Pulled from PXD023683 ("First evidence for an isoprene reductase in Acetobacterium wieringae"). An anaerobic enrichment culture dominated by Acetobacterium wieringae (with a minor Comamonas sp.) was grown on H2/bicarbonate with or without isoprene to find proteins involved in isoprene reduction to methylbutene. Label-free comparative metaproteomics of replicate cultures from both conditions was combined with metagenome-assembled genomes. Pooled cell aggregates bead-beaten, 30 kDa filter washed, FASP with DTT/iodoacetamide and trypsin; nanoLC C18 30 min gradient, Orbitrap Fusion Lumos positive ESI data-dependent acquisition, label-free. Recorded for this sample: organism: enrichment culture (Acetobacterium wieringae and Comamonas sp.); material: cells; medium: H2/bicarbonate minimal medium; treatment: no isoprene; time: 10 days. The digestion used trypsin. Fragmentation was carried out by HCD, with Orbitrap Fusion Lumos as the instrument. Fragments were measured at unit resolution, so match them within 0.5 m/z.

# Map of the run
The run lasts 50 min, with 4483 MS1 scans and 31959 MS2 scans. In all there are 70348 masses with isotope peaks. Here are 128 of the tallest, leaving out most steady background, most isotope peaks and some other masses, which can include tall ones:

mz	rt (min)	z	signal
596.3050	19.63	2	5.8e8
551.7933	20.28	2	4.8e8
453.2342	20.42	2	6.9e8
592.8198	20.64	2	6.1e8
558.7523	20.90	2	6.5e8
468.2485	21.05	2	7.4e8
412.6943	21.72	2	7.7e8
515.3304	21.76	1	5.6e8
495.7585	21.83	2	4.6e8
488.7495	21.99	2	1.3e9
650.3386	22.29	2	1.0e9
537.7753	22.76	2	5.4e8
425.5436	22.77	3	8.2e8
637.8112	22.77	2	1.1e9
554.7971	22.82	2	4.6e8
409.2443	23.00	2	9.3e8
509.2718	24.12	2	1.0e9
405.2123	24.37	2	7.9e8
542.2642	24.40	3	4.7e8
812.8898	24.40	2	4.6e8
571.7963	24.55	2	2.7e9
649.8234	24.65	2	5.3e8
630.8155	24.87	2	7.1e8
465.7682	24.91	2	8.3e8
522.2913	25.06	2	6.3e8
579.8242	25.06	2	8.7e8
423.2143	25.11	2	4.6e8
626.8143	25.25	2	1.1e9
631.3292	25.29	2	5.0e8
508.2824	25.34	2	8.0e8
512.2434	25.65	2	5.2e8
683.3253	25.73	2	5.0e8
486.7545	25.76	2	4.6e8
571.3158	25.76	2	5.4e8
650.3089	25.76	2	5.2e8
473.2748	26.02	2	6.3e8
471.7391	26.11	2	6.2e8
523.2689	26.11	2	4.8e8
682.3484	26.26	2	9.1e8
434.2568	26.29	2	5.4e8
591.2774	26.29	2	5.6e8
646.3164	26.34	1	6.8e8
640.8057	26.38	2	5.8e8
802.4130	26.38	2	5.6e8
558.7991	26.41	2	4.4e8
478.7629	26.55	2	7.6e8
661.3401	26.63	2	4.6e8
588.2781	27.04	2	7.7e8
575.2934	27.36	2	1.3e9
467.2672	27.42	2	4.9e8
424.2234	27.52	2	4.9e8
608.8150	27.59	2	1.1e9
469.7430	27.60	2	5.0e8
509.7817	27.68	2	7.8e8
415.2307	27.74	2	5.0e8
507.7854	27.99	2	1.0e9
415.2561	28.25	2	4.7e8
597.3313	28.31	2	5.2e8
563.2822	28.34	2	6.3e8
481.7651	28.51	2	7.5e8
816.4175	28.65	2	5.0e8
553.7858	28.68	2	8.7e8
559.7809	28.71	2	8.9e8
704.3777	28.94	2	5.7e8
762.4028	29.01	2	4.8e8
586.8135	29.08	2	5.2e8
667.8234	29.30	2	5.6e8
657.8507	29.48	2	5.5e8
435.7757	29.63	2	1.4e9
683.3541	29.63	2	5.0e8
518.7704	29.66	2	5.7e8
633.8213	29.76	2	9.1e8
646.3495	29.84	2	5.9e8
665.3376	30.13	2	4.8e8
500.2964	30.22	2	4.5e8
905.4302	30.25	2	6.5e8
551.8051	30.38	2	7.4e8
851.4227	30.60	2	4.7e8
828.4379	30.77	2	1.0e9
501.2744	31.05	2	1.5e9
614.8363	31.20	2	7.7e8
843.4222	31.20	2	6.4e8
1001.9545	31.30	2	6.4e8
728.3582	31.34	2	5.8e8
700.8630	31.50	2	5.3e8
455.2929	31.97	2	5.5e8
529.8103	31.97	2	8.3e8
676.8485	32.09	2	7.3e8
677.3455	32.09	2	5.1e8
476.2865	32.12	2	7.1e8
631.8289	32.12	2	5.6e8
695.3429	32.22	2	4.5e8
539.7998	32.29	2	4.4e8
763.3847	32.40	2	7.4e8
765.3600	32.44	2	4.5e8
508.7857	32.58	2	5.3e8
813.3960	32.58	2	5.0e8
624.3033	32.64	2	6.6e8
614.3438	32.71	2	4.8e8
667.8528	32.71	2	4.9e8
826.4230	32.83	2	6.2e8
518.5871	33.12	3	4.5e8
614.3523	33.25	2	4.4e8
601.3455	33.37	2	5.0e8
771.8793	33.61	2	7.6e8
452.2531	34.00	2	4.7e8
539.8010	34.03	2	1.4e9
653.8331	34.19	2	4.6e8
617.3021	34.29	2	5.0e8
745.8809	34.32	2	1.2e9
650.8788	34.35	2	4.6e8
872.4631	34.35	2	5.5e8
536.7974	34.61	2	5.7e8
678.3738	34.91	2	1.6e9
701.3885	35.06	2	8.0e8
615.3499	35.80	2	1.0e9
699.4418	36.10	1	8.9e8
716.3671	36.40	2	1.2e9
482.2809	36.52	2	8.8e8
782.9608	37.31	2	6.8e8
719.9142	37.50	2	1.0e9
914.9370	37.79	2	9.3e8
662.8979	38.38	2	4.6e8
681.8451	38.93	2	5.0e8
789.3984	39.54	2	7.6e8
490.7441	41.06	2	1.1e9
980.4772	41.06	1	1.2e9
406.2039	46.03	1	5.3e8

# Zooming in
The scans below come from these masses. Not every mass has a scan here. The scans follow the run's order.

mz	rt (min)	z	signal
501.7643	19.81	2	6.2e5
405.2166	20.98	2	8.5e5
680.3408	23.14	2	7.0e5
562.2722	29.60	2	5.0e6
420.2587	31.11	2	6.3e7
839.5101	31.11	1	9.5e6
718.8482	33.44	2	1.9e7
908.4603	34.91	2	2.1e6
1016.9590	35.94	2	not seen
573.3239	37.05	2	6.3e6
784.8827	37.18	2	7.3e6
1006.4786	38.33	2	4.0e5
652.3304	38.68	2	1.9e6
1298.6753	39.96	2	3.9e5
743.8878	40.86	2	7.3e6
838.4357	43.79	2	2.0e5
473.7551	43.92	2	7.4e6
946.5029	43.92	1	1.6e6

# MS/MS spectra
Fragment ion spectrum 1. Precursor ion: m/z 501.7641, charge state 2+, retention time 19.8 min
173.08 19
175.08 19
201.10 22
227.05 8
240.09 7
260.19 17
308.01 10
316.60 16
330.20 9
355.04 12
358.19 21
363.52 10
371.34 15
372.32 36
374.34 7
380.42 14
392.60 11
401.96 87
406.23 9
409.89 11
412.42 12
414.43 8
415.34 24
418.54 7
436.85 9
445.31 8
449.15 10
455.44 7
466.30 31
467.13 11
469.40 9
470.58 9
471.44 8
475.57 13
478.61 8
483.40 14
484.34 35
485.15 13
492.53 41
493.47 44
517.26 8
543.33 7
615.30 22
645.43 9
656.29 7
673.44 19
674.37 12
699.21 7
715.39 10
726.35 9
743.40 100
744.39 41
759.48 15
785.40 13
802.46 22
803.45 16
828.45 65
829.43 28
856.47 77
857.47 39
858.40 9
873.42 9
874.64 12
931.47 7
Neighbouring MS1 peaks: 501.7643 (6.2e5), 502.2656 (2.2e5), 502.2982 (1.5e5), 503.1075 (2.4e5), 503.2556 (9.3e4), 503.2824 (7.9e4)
Match: AEEREQIK [95%]
What each peak is: a2+ = 173.08, b2+ = 201.10, y2+ = 260.19, b3+ = 330.20, b6++ = 372.32, y6++ = 401.96, y7++ = 466.30, precursor-H2O++ = 492.53, y4+ = 517.26, b5+ = 615.30, y5-NH3+ = 656.29, y5+ = 673.44, a6+ = 715.39, b6-NH3+ = 726.35, b6+ = 743.40, b6+ iso1 = 744.39, y6-NH3+ = 785.40, y6+ = 802.46, b7+ = 856.47, b7+ iso1 = 857.47, y7+ = 931.47

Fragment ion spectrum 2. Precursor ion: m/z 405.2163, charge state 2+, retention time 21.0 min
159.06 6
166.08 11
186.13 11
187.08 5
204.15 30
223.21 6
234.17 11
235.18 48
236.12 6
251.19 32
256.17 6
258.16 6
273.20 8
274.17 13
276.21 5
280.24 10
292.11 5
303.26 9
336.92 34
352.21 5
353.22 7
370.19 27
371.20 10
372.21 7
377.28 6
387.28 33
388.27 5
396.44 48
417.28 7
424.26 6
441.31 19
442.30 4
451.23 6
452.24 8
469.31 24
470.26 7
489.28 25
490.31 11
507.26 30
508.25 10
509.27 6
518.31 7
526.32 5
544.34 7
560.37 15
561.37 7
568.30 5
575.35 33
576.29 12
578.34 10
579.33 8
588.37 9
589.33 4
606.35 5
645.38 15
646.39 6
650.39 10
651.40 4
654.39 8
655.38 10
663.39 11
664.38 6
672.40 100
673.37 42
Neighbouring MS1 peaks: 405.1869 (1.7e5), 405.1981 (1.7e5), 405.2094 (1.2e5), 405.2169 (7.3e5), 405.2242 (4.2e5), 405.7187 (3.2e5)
Match: HPGTNVGK [99%]
What each peak is: y2-H2O+ = 186.13, y2+ = 204.15, b2+ = 235.18, b3-H2O+ = 274.17, b3+ = 292.11, y3+ = 303.26, y7++ = 336.92, precursor-H2O++ = 396.44, y4+ = 417.28, b5-H2O+ = 489.28, b5-H2O+ iso1 = 490.31, b5+ = 507.26, b5+ iso1 = 508.25, y5+ = 518.31, y6+ = 575.35, y6+ iso1 = 576.29, a6+ = 578.34, b6-H2O+ = 588.37, b6+ = 606.35, b7-H2O+ = 645.38, y7-H2O+ = 654.39, y7-NH3+ = 655.38, b7+ = 663.39, b7+ iso1 = 664.38, y7+ = 672.40, y7+ iso1 = 673.37

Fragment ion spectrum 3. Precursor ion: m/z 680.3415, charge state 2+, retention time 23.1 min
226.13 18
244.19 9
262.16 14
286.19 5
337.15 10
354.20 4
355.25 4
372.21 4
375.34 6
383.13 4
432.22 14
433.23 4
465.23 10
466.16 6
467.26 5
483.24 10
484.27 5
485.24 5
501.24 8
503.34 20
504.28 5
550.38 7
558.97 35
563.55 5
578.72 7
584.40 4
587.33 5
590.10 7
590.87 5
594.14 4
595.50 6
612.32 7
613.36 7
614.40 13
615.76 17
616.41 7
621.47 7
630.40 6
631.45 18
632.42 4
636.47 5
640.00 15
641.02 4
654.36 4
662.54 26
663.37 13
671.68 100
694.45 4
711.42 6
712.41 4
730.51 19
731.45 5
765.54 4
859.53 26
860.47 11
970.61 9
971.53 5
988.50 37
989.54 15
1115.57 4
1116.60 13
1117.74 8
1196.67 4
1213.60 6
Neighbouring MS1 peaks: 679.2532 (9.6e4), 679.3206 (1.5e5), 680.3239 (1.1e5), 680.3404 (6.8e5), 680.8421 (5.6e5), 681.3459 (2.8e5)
Match: ENKEEVQAGLDK [99%]
What each peak is: b2-H2O+ = 226.13, b2+ or y2-H2O+ = 244.19, y2+ = 262.16, b3-H2O+ = 354.20, b3-NH3+ = 355.25, b3+ = 372.21, y3+ = 375.34, y4+ = 432.22, y4+ iso1 = 433.23, b4-H2O+ = 483.24, b4+ = 501.24, y5+ = 503.34, y5+ iso1 = 504.28, y10++ = 558.97, b5-H2O+ = 612.32, y6-NH3+ = 614.40, y11++ = 615.76, b5+ = 630.40, y6+ = 631.45, y6+ iso1 = 632.42, precursor-H2O++ = 671.68, b6-H2O+ = 711.42, y7+ = 730.51, y7+ iso1 = 731.45, y8+ = 859.53, y8+ iso1 = 860.47, y9-H2O+ = 970.61, y9+ = 988.50, y9+ iso1 = 989.54, y10+ = 1116.60, y10+ iso1 = 1117.74, b11-NH3+ = 1196.67

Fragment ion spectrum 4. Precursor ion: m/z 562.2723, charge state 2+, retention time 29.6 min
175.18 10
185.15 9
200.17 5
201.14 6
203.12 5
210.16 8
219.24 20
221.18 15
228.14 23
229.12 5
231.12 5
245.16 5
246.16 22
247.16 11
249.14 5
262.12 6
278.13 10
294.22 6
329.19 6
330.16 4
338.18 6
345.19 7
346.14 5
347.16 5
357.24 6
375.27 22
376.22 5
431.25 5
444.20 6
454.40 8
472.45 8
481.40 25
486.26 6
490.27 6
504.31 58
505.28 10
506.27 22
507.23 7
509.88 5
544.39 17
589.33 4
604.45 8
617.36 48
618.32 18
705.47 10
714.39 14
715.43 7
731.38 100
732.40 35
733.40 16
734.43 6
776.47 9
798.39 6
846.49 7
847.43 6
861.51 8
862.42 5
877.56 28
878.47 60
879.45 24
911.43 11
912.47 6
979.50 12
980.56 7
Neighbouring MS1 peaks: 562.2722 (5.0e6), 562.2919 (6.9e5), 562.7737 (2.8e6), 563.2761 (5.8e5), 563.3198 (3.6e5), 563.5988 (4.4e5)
Match: GSTFNLEEAR [99%]
What each peak is: y1+ = 175.18, b3-H2O+ or y2-H2O+ = 228.14, b3+ or y2+ = 246.16, y3+ = 375.27, y8-H2O++ = 481.40, y4-H2O+ = 486.26, y4+ = 504.31, y4+ iso1 = 505.28, b5+ = 507.23, y5+ = 617.36, y5+ iso1 = 618.32, y6-NH3+ = 714.39, y6-NH3+ iso1 = 715.43, y6+ = 731.38, y6+ iso1 = 732.40, y7+ = 878.47, y7+ iso1 = 879.45, y8+ = 979.50, y8+ iso1 = 980.56

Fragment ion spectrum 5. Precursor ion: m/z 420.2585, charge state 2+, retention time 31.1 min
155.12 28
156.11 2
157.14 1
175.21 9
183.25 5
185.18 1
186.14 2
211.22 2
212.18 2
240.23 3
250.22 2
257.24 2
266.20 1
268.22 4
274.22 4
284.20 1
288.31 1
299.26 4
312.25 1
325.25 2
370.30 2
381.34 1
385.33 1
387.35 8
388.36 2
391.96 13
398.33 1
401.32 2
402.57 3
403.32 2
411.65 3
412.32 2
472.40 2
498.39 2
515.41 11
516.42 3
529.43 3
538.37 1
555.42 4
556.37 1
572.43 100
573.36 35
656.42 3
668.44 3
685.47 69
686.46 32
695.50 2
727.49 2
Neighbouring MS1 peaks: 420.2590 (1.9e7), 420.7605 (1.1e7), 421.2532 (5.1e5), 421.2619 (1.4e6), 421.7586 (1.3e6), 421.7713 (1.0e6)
Match: GPLGQLVR [99%]
What each peak is: b2+ = 155.12, y1+ = 175.21, a3+ = 240.23, b3-H2O+ = 250.22, b3+ = 268.22, y2+ = 274.22, b4+ = 325.25, y3-NH3+ = 370.30, y3+ = 387.35, y3+ iso1 = 388.36, y7++ = 391.96, y4+ = 515.41, y4+ iso1 = 516.42, y5-NH3+ = 555.42, y5-NH3+ iso1 = 556.37, y5+ = 572.43, y5+ iso1 = 573.36, y6-NH3+ = 668.44, y6+ = 685.47, y6+ iso1 = 686.46

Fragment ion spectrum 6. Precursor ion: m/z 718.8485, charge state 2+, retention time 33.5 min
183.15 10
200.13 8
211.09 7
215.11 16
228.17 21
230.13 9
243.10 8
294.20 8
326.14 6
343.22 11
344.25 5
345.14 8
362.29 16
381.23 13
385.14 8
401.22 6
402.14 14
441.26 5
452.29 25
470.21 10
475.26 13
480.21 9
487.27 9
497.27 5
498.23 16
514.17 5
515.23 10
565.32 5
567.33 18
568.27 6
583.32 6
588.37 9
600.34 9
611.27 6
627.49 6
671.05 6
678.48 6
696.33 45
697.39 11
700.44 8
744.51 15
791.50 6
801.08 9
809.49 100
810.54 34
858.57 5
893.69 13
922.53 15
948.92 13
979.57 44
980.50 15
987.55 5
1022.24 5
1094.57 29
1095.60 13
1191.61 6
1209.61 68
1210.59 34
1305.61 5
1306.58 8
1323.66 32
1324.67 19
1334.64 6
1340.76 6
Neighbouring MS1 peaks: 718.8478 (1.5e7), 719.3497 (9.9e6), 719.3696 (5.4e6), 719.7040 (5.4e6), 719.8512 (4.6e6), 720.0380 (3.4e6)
Match: INDDGIIEDASFK [99%]
What each peak is: a2+ = 200.13, b2-NH3+ = 211.09, b2+ = 228.17, y2+ = 294.20, b3-NH3+ = 326.14, b3+ = 343.22, y3+ = 381.23, b4-NH3+ = 441.26, y4+ = 452.29, a5+ = 487.27, b5-H2O+ = 497.27, b5-NH3+ = 498.23, b5+ = 515.23, y5+ = 567.33, y5+ iso1 = 568.27, a6+ = 600.34, b6-NH3+ = 611.27, y6-H2O+ = 678.48, y6+ = 696.33, y6+ iso1 = 697.39, y7-H2O+ = 791.50, y7+ = 809.49, y7+ iso1 = 810.54, y8+ = 922.53, y9+ = 979.57, y9+ iso1 = 980.50, y10+ = 1094.57, y10+ iso1 = 1095.60, y11-H2O+ = 1191.61, y11+ = 1209.61, y11+ iso1 = 1210.59, y12-H2O+ = 1305.61, y12-NH3+ = 1306.58, y12+ = 1323.66, y12+ iso1 = 1324.67

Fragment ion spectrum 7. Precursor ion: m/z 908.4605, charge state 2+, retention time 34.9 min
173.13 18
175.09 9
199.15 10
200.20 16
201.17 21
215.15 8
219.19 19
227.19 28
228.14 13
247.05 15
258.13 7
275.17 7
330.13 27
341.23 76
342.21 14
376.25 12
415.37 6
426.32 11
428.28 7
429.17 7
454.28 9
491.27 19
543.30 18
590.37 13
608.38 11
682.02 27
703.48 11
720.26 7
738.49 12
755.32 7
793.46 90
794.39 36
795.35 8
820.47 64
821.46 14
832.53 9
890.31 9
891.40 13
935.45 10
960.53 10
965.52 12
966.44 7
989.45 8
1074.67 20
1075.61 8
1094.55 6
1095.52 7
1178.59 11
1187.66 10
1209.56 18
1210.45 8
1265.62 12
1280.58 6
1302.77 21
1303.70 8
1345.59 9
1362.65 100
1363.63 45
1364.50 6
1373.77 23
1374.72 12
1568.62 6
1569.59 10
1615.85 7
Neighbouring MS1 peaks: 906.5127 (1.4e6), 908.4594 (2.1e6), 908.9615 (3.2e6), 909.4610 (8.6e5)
Match: ILNLPSNEDPDSFVQK [99%]
What each peak is: a2+ = 199.15, b2+ = 227.19, y2-NH3+ = 258.13, y2+ = 275.17, b3+ = 341.23, a4+ = 426.32, b4+ = 454.28, y5+ = 608.38, y12++ = 682.02, y13++ = 738.49, y7+ = 820.47, y7+ iso1 = 821.46, y8+ = 935.45, y10+ = 1178.59, y11+ = 1265.62, y12-NH3+ = 1345.59, y12+ = 1362.65, y12+ iso1 = 1363.63

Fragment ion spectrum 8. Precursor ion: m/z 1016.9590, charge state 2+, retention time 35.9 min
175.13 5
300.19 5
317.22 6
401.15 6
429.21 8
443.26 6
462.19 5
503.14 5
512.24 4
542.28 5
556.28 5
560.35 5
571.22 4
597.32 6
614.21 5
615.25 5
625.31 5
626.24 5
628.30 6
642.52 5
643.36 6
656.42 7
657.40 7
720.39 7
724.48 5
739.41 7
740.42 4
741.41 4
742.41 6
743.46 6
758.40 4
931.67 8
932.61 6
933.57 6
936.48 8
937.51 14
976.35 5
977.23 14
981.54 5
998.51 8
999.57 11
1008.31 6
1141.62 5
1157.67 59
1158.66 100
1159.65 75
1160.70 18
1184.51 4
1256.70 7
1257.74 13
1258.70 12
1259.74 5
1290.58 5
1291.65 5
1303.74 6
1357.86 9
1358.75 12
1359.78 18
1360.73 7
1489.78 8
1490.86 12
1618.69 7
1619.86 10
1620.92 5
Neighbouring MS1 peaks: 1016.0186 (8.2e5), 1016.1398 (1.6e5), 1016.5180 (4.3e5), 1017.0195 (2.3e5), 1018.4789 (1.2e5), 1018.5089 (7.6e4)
Match: unidentified

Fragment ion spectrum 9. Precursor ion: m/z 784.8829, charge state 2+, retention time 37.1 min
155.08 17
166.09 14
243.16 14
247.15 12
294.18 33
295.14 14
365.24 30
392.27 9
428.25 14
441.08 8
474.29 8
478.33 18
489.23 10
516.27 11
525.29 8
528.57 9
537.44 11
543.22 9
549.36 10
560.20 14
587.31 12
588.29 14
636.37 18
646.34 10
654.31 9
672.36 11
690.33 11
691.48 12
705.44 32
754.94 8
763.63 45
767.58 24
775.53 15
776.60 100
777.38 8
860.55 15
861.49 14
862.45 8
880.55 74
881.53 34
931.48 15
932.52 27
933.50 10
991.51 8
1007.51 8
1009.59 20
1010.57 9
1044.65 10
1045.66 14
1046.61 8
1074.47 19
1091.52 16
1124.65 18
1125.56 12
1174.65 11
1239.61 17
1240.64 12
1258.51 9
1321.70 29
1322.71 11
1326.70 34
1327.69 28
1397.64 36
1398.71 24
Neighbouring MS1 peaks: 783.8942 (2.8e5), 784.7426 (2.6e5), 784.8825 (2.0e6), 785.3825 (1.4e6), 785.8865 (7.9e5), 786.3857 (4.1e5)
Match: (+43.01)-KASDDEPFSALAFK [90%]
What each peak is: b2+ = 243.16, y2+ = 294.18, y3+ = 365.24, y7++ = 392.27, b4-NH3+ = 428.25, y8++ = 441.08, y4+ = 478.33, b5-NH3+ = 543.22, y5+ = 549.36, b5+ = 560.20, y6+ = 636.37, b6-NH3+ = 672.36, y8+ = 880.55, y8+ iso1 = 881.53, y9-H2O+ = 991.51, y9+ = 1009.59, y9+ iso1 = 1010.57, b10-NH3+ = 1074.47, b10+ = 1091.52, y10+ = 1124.65, y10+ iso1 = 1125.56, y11+ = 1239.61, y11+ iso1 = 1240.64, b12-NH3+ = 1258.51, y12+ = 1326.70, y12+ iso1 = 1327.69, y13+ = 1397.64, y13+ iso1 = 1398.71

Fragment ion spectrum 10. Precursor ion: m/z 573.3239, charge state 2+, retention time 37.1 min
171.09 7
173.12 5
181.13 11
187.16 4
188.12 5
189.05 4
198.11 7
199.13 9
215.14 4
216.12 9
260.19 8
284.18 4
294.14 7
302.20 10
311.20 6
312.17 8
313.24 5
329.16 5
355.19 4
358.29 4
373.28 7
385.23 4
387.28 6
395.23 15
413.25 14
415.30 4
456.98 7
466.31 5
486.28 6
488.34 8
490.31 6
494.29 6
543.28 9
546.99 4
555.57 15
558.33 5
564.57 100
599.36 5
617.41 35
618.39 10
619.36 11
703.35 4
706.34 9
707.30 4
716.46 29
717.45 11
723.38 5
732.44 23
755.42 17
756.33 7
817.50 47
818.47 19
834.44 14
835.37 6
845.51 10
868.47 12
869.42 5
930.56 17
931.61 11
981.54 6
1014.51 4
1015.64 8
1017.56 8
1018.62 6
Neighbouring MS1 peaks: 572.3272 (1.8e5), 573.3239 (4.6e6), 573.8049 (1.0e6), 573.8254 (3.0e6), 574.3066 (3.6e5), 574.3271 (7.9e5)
Match: QSLTVEDLLK [99%]
What each peak is: a2+ = 188.12, b2-H2O+ = 198.11, b2-NH3+ = 199.13, b2+ = 216.12, y2+ = 260.19, b3-H2O+ = 311.20, b3-NH3+ = 312.17, b3+ = 329.16, y3+ = 373.28, b4-NH3+ = 413.25, y4+ = 488.34, precursor-H2O++ = 564.57, y5-H2O+ = 599.36, y5+ = 617.41, y5+ iso1 = 618.39, y6+ = 716.46, y6+ iso1 = 717.45, b7-H2O+ = 755.42, y7+ = 817.50, y7+ iso1 = 818.47, b8-H2O+ = 868.47, y8+ = 930.56, y8+ iso1 = 931.61, b9-H2O+ = 981.54, y9+ = 1017.56, y9+ iso1 = 1018.62

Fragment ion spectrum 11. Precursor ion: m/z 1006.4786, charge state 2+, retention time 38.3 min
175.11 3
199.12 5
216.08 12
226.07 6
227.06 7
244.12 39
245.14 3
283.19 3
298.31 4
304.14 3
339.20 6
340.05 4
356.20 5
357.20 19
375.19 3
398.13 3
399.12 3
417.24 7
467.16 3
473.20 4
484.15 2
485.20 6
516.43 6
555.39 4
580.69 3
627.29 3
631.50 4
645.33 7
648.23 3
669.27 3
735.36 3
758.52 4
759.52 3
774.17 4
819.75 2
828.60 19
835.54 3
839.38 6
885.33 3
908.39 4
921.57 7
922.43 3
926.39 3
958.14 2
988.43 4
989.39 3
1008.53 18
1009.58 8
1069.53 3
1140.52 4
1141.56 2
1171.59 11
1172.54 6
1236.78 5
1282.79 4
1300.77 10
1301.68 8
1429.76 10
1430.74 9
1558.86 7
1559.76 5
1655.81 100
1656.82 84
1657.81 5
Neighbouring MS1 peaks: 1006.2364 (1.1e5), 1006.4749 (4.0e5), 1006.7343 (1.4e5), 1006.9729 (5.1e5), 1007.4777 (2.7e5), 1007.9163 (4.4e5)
Match: NEIPEEEYSYLEVIER [99%]
What each peak is: y1+ = 175.11, a2+ = 216.08, b2-H2O+ = 226.07, b2-NH3+ = 227.06, b2+ = 244.12, y2+ = 304.14, b3-H2O+ = 339.20, b3+ = 357.20, y3+ = 417.24, y4+ = 516.43, a5+ = 555.39, y5-H2O+ = 627.29, y5+ = 645.33, y6+ = 758.52, y13++ = 828.60, y7+ = 921.57, y7+ iso1 = 922.43, y8+ = 1008.53, y8+ iso1 = 1009.58, y9+ = 1171.59, y9+ iso1 = 1172.54, y10-H2O+ = 1282.79, y10+ = 1300.77, y10+ iso1 = 1301.68, y11+ = 1429.76, y11+ iso1 = 1430.74, y12+ = 1558.86, y12+ iso1 = 1559.76, y13+ = 1655.81, y13+ iso1 = 1656.82

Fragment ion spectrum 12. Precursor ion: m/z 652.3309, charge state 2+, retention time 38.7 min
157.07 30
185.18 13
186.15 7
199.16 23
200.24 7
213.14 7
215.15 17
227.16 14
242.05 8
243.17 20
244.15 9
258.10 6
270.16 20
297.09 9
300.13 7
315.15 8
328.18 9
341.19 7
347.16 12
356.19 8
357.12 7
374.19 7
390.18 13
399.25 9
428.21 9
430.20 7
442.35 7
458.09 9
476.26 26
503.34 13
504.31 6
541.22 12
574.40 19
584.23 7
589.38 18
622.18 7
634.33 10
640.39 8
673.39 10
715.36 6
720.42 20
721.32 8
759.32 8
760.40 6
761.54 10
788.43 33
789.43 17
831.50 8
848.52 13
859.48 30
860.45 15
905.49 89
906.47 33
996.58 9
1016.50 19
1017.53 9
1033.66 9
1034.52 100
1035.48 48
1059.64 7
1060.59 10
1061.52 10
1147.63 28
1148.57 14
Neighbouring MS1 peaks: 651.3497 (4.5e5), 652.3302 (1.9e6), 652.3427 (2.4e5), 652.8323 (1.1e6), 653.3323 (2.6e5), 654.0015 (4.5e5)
Match: (+43.01)-LIEGQMLEAEK [85%]
What each peak is: b1+ = 157.07, y2-H2O+ = 258.10, b2+ = 270.16, y3+ = 347.16, b3+ = 399.25, a4+ = 428.21, y4+ = 476.26, y10++ = 574.40, b5+ = 584.23, y5+ = 589.38, b6+ = 715.36, y6+ = 720.42, y6+ iso1 = 721.32, y7-NH3+ = 831.50, y7+ = 848.52, y8+ = 905.49, y8+ iso1 = 906.47, y9-H2O+ = 1016.50, y9+ = 1034.52, y9+ iso1 = 1035.48, y10+ = 1147.63, y10+ iso1 = 1148.57

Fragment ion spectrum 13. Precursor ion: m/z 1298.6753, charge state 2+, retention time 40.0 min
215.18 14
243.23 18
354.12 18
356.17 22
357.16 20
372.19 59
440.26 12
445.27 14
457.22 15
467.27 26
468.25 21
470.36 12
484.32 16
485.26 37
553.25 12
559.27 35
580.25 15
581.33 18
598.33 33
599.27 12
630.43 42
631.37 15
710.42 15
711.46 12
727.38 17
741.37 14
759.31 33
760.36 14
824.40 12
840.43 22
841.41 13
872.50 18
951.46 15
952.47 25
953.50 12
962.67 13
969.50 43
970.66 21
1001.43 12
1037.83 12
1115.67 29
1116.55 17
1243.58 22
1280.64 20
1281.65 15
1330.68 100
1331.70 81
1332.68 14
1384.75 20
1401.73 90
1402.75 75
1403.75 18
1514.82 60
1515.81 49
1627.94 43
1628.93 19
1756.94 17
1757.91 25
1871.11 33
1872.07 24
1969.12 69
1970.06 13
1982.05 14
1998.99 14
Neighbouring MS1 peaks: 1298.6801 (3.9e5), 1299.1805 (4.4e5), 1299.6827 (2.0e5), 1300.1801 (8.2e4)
Match: ELEILQNELLASQNELEANQAVK [99%]
What each peak is: a2+ = 215.18, b2+ = 243.23, b3-H2O+ = 354.12, b3+ = 372.19, y4+ = 445.27, a4+ = 457.22, b4-H2O+ = 467.27, b4+ = 485.26, y5+ = 559.27, b5-H2O+ = 580.25, b5-NH3+ = 581.33, b5+ = 598.33, b5+ iso1 = 599.27, y6+ = 630.43, y6+ iso1 = 631.37, y7-H2O+ = 741.37, y7+ = 759.31, y7+ iso1 = 760.36, b7+ = 840.43, b7+ iso1 = 841.41, y8+ = 872.50, b8-H2O+ = 951.46, b8-NH3+ = 952.47, b8-NH3+ iso1 = 953.50, b8+ = 969.50, b8+ iso1 = 970.66, y9+ = 1001.43, y10+ = 1115.67, y10+ iso1 = 1116.55, y11+ = 1243.58, y12+ = 1330.68, y12+ iso1 = 1331.70, y13-NH3+ = 1384.75, y13+ = 1401.73, y13+ iso1 = 1402.75, y14+ = 1514.82, y14+ iso1 = 1515.81, y15+ = 1627.94, y15+ iso1 = 1628.93, y16+ = 1756.94, y17+ = 1871.11, y17+ iso1 = 1872.07, y18-NH3+ = 1982.05, y18+ = 1998.99

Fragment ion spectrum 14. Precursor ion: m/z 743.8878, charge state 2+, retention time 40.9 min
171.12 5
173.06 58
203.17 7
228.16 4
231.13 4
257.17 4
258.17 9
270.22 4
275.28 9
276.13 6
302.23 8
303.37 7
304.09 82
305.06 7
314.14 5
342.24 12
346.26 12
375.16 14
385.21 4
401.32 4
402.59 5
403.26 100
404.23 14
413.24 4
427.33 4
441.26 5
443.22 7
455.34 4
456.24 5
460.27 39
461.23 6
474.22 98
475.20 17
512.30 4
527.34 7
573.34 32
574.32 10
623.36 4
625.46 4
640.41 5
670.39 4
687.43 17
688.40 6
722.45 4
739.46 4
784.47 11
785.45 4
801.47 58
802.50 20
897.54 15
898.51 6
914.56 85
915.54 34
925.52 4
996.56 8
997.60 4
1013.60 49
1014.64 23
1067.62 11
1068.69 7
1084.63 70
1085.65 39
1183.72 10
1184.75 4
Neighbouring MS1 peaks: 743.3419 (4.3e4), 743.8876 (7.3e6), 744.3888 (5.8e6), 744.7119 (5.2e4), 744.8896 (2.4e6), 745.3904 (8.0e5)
Match: (+43.01)-EMVAVLNNINAQK [90%]
What each peak is: b1+ = 173.06, y2-H2O+ = 257.17, y2-NH3+ = 258.17, y2+ = 275.28, b2+ = 304.09, y3+ = 346.26, a3+ = 375.16, b3-H2O+ = 385.21, y7++ = 401.32, b3+ = 403.26, b3+ iso1 = 404.23, y4-NH3+ = 443.22, b4-H2O+ = 456.24, y4+ = 460.27, y4+ iso1 = 461.23, b4+ = 474.22, b4+ iso1 = 475.20, y5+ or b5+ = 573.34, y6-NH3+ = 670.39, y6+ = 687.43, y6+ iso1 = 688.40, y7-NH3+ = 784.47, y7-NH3+ iso1 = 785.45, y7+ = 801.47, y7+ iso1 = 802.50, y8-NH3+ or b8-NH3+ = 897.54, y8+ = 914.56, y8+ iso1 = 915.54, y9-NH3+ = 996.56, y9-NH3+ iso1 = 997.60, y9+ = 1013.60, y9+ iso1 = 1014.64, y10-NH3+ = 1067.62, y10-NH3+ iso1 = 1068.69, y10+ = 1084.63, y10+ iso1 = 1085.65, y11+ = 1183.72, y11+ iso1 = 1184.75

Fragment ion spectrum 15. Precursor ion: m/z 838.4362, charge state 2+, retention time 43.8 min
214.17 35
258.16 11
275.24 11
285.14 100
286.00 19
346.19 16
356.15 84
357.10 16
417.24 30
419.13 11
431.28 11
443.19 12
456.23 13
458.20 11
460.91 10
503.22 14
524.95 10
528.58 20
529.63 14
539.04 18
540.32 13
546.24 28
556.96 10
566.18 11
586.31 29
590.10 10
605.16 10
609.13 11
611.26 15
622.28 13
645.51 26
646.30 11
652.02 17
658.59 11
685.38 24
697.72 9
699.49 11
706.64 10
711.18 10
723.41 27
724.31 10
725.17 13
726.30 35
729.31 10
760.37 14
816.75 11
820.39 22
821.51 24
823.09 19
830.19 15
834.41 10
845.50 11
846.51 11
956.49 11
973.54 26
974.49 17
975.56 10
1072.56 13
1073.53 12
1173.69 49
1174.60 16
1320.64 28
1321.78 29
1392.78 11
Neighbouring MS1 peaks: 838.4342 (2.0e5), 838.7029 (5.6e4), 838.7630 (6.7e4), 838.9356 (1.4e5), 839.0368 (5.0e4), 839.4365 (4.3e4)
Match: (+43.01)-GIAAFTVQEAVEAAQK [90%]
What each peak is: b2+ = 214.17, y2-NH3+ = 258.16, y2+ = 275.24, b3+ = 285.14, y3+ = 346.19, b4+ = 356.15, b4+ iso1 = 357.10, y4+ = 417.24, b5+ = 503.22, y5+ = 546.24, b6-H2O+ = 586.31, b7-H2O+ = 685.38, y8+ = 845.50, y9-NH3+ = 956.49, y9+ = 973.54, y9+ iso1 = 974.49, y10+ = 1072.56, y10+ iso1 = 1073.53, y11+ = 1173.69, y11+ iso1 = 1174.60, y12+ = 1320.64

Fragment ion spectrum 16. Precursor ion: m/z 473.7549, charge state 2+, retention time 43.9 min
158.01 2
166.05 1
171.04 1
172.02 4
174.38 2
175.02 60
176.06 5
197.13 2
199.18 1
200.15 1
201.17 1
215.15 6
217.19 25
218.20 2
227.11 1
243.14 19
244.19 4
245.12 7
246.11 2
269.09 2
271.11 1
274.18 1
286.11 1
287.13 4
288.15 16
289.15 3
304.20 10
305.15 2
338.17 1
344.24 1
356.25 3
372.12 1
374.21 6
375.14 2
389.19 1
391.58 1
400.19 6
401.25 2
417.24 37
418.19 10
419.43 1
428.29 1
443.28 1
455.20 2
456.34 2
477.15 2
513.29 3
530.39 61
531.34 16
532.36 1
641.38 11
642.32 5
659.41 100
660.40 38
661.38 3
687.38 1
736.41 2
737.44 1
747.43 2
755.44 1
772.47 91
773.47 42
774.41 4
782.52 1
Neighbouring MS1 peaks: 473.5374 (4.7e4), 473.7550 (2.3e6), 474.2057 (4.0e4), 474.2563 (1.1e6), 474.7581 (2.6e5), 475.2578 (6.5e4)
Match: (+43.01)-MLEILER [90%]
What each peak is: b1+ or y1+ = 175.02, y2-NH3+ = 287.13, b2+ = 288.15, y2+ = 304.20, y3+ or b3+ = 417.24, y4+ = 530.39, y4+ iso1 = 531.34, y5-H2O+ = 641.38, y5+ = 659.41, y5+ iso1 = 660.40, y6+ = 772.47, y6+ iso1 = 773.47

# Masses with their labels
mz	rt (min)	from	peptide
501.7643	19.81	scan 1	AEEREQIK
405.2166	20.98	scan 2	HPGTNVGK
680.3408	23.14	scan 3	ENKEEVQAGLDK
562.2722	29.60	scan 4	GSTFNLEEAR
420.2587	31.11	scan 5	GPLGQLVR
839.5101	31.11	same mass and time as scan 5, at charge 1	GPLGQLVR
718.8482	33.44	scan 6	INDDGIIEDASFK
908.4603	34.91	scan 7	ILNLPSNEDPDSFVQK
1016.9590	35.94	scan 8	unknown
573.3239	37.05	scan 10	QSLTVEDLLK
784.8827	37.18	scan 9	(+43.01)-KASDDEPFSALAFK
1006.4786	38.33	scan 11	NEIPEEEYSYLEVIER
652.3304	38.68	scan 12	(+43.01)-LIEGQMLEAEK
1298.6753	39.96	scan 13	ELEILQNELLASQNELEANQAVK
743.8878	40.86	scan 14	(+43.01)-EMVAVLNNINAQK
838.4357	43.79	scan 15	(+43.01)-GIAAFTVQEAVEAAQK
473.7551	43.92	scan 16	(+43.01)-MLEILER
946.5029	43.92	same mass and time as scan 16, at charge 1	(+43.01)-MLEILER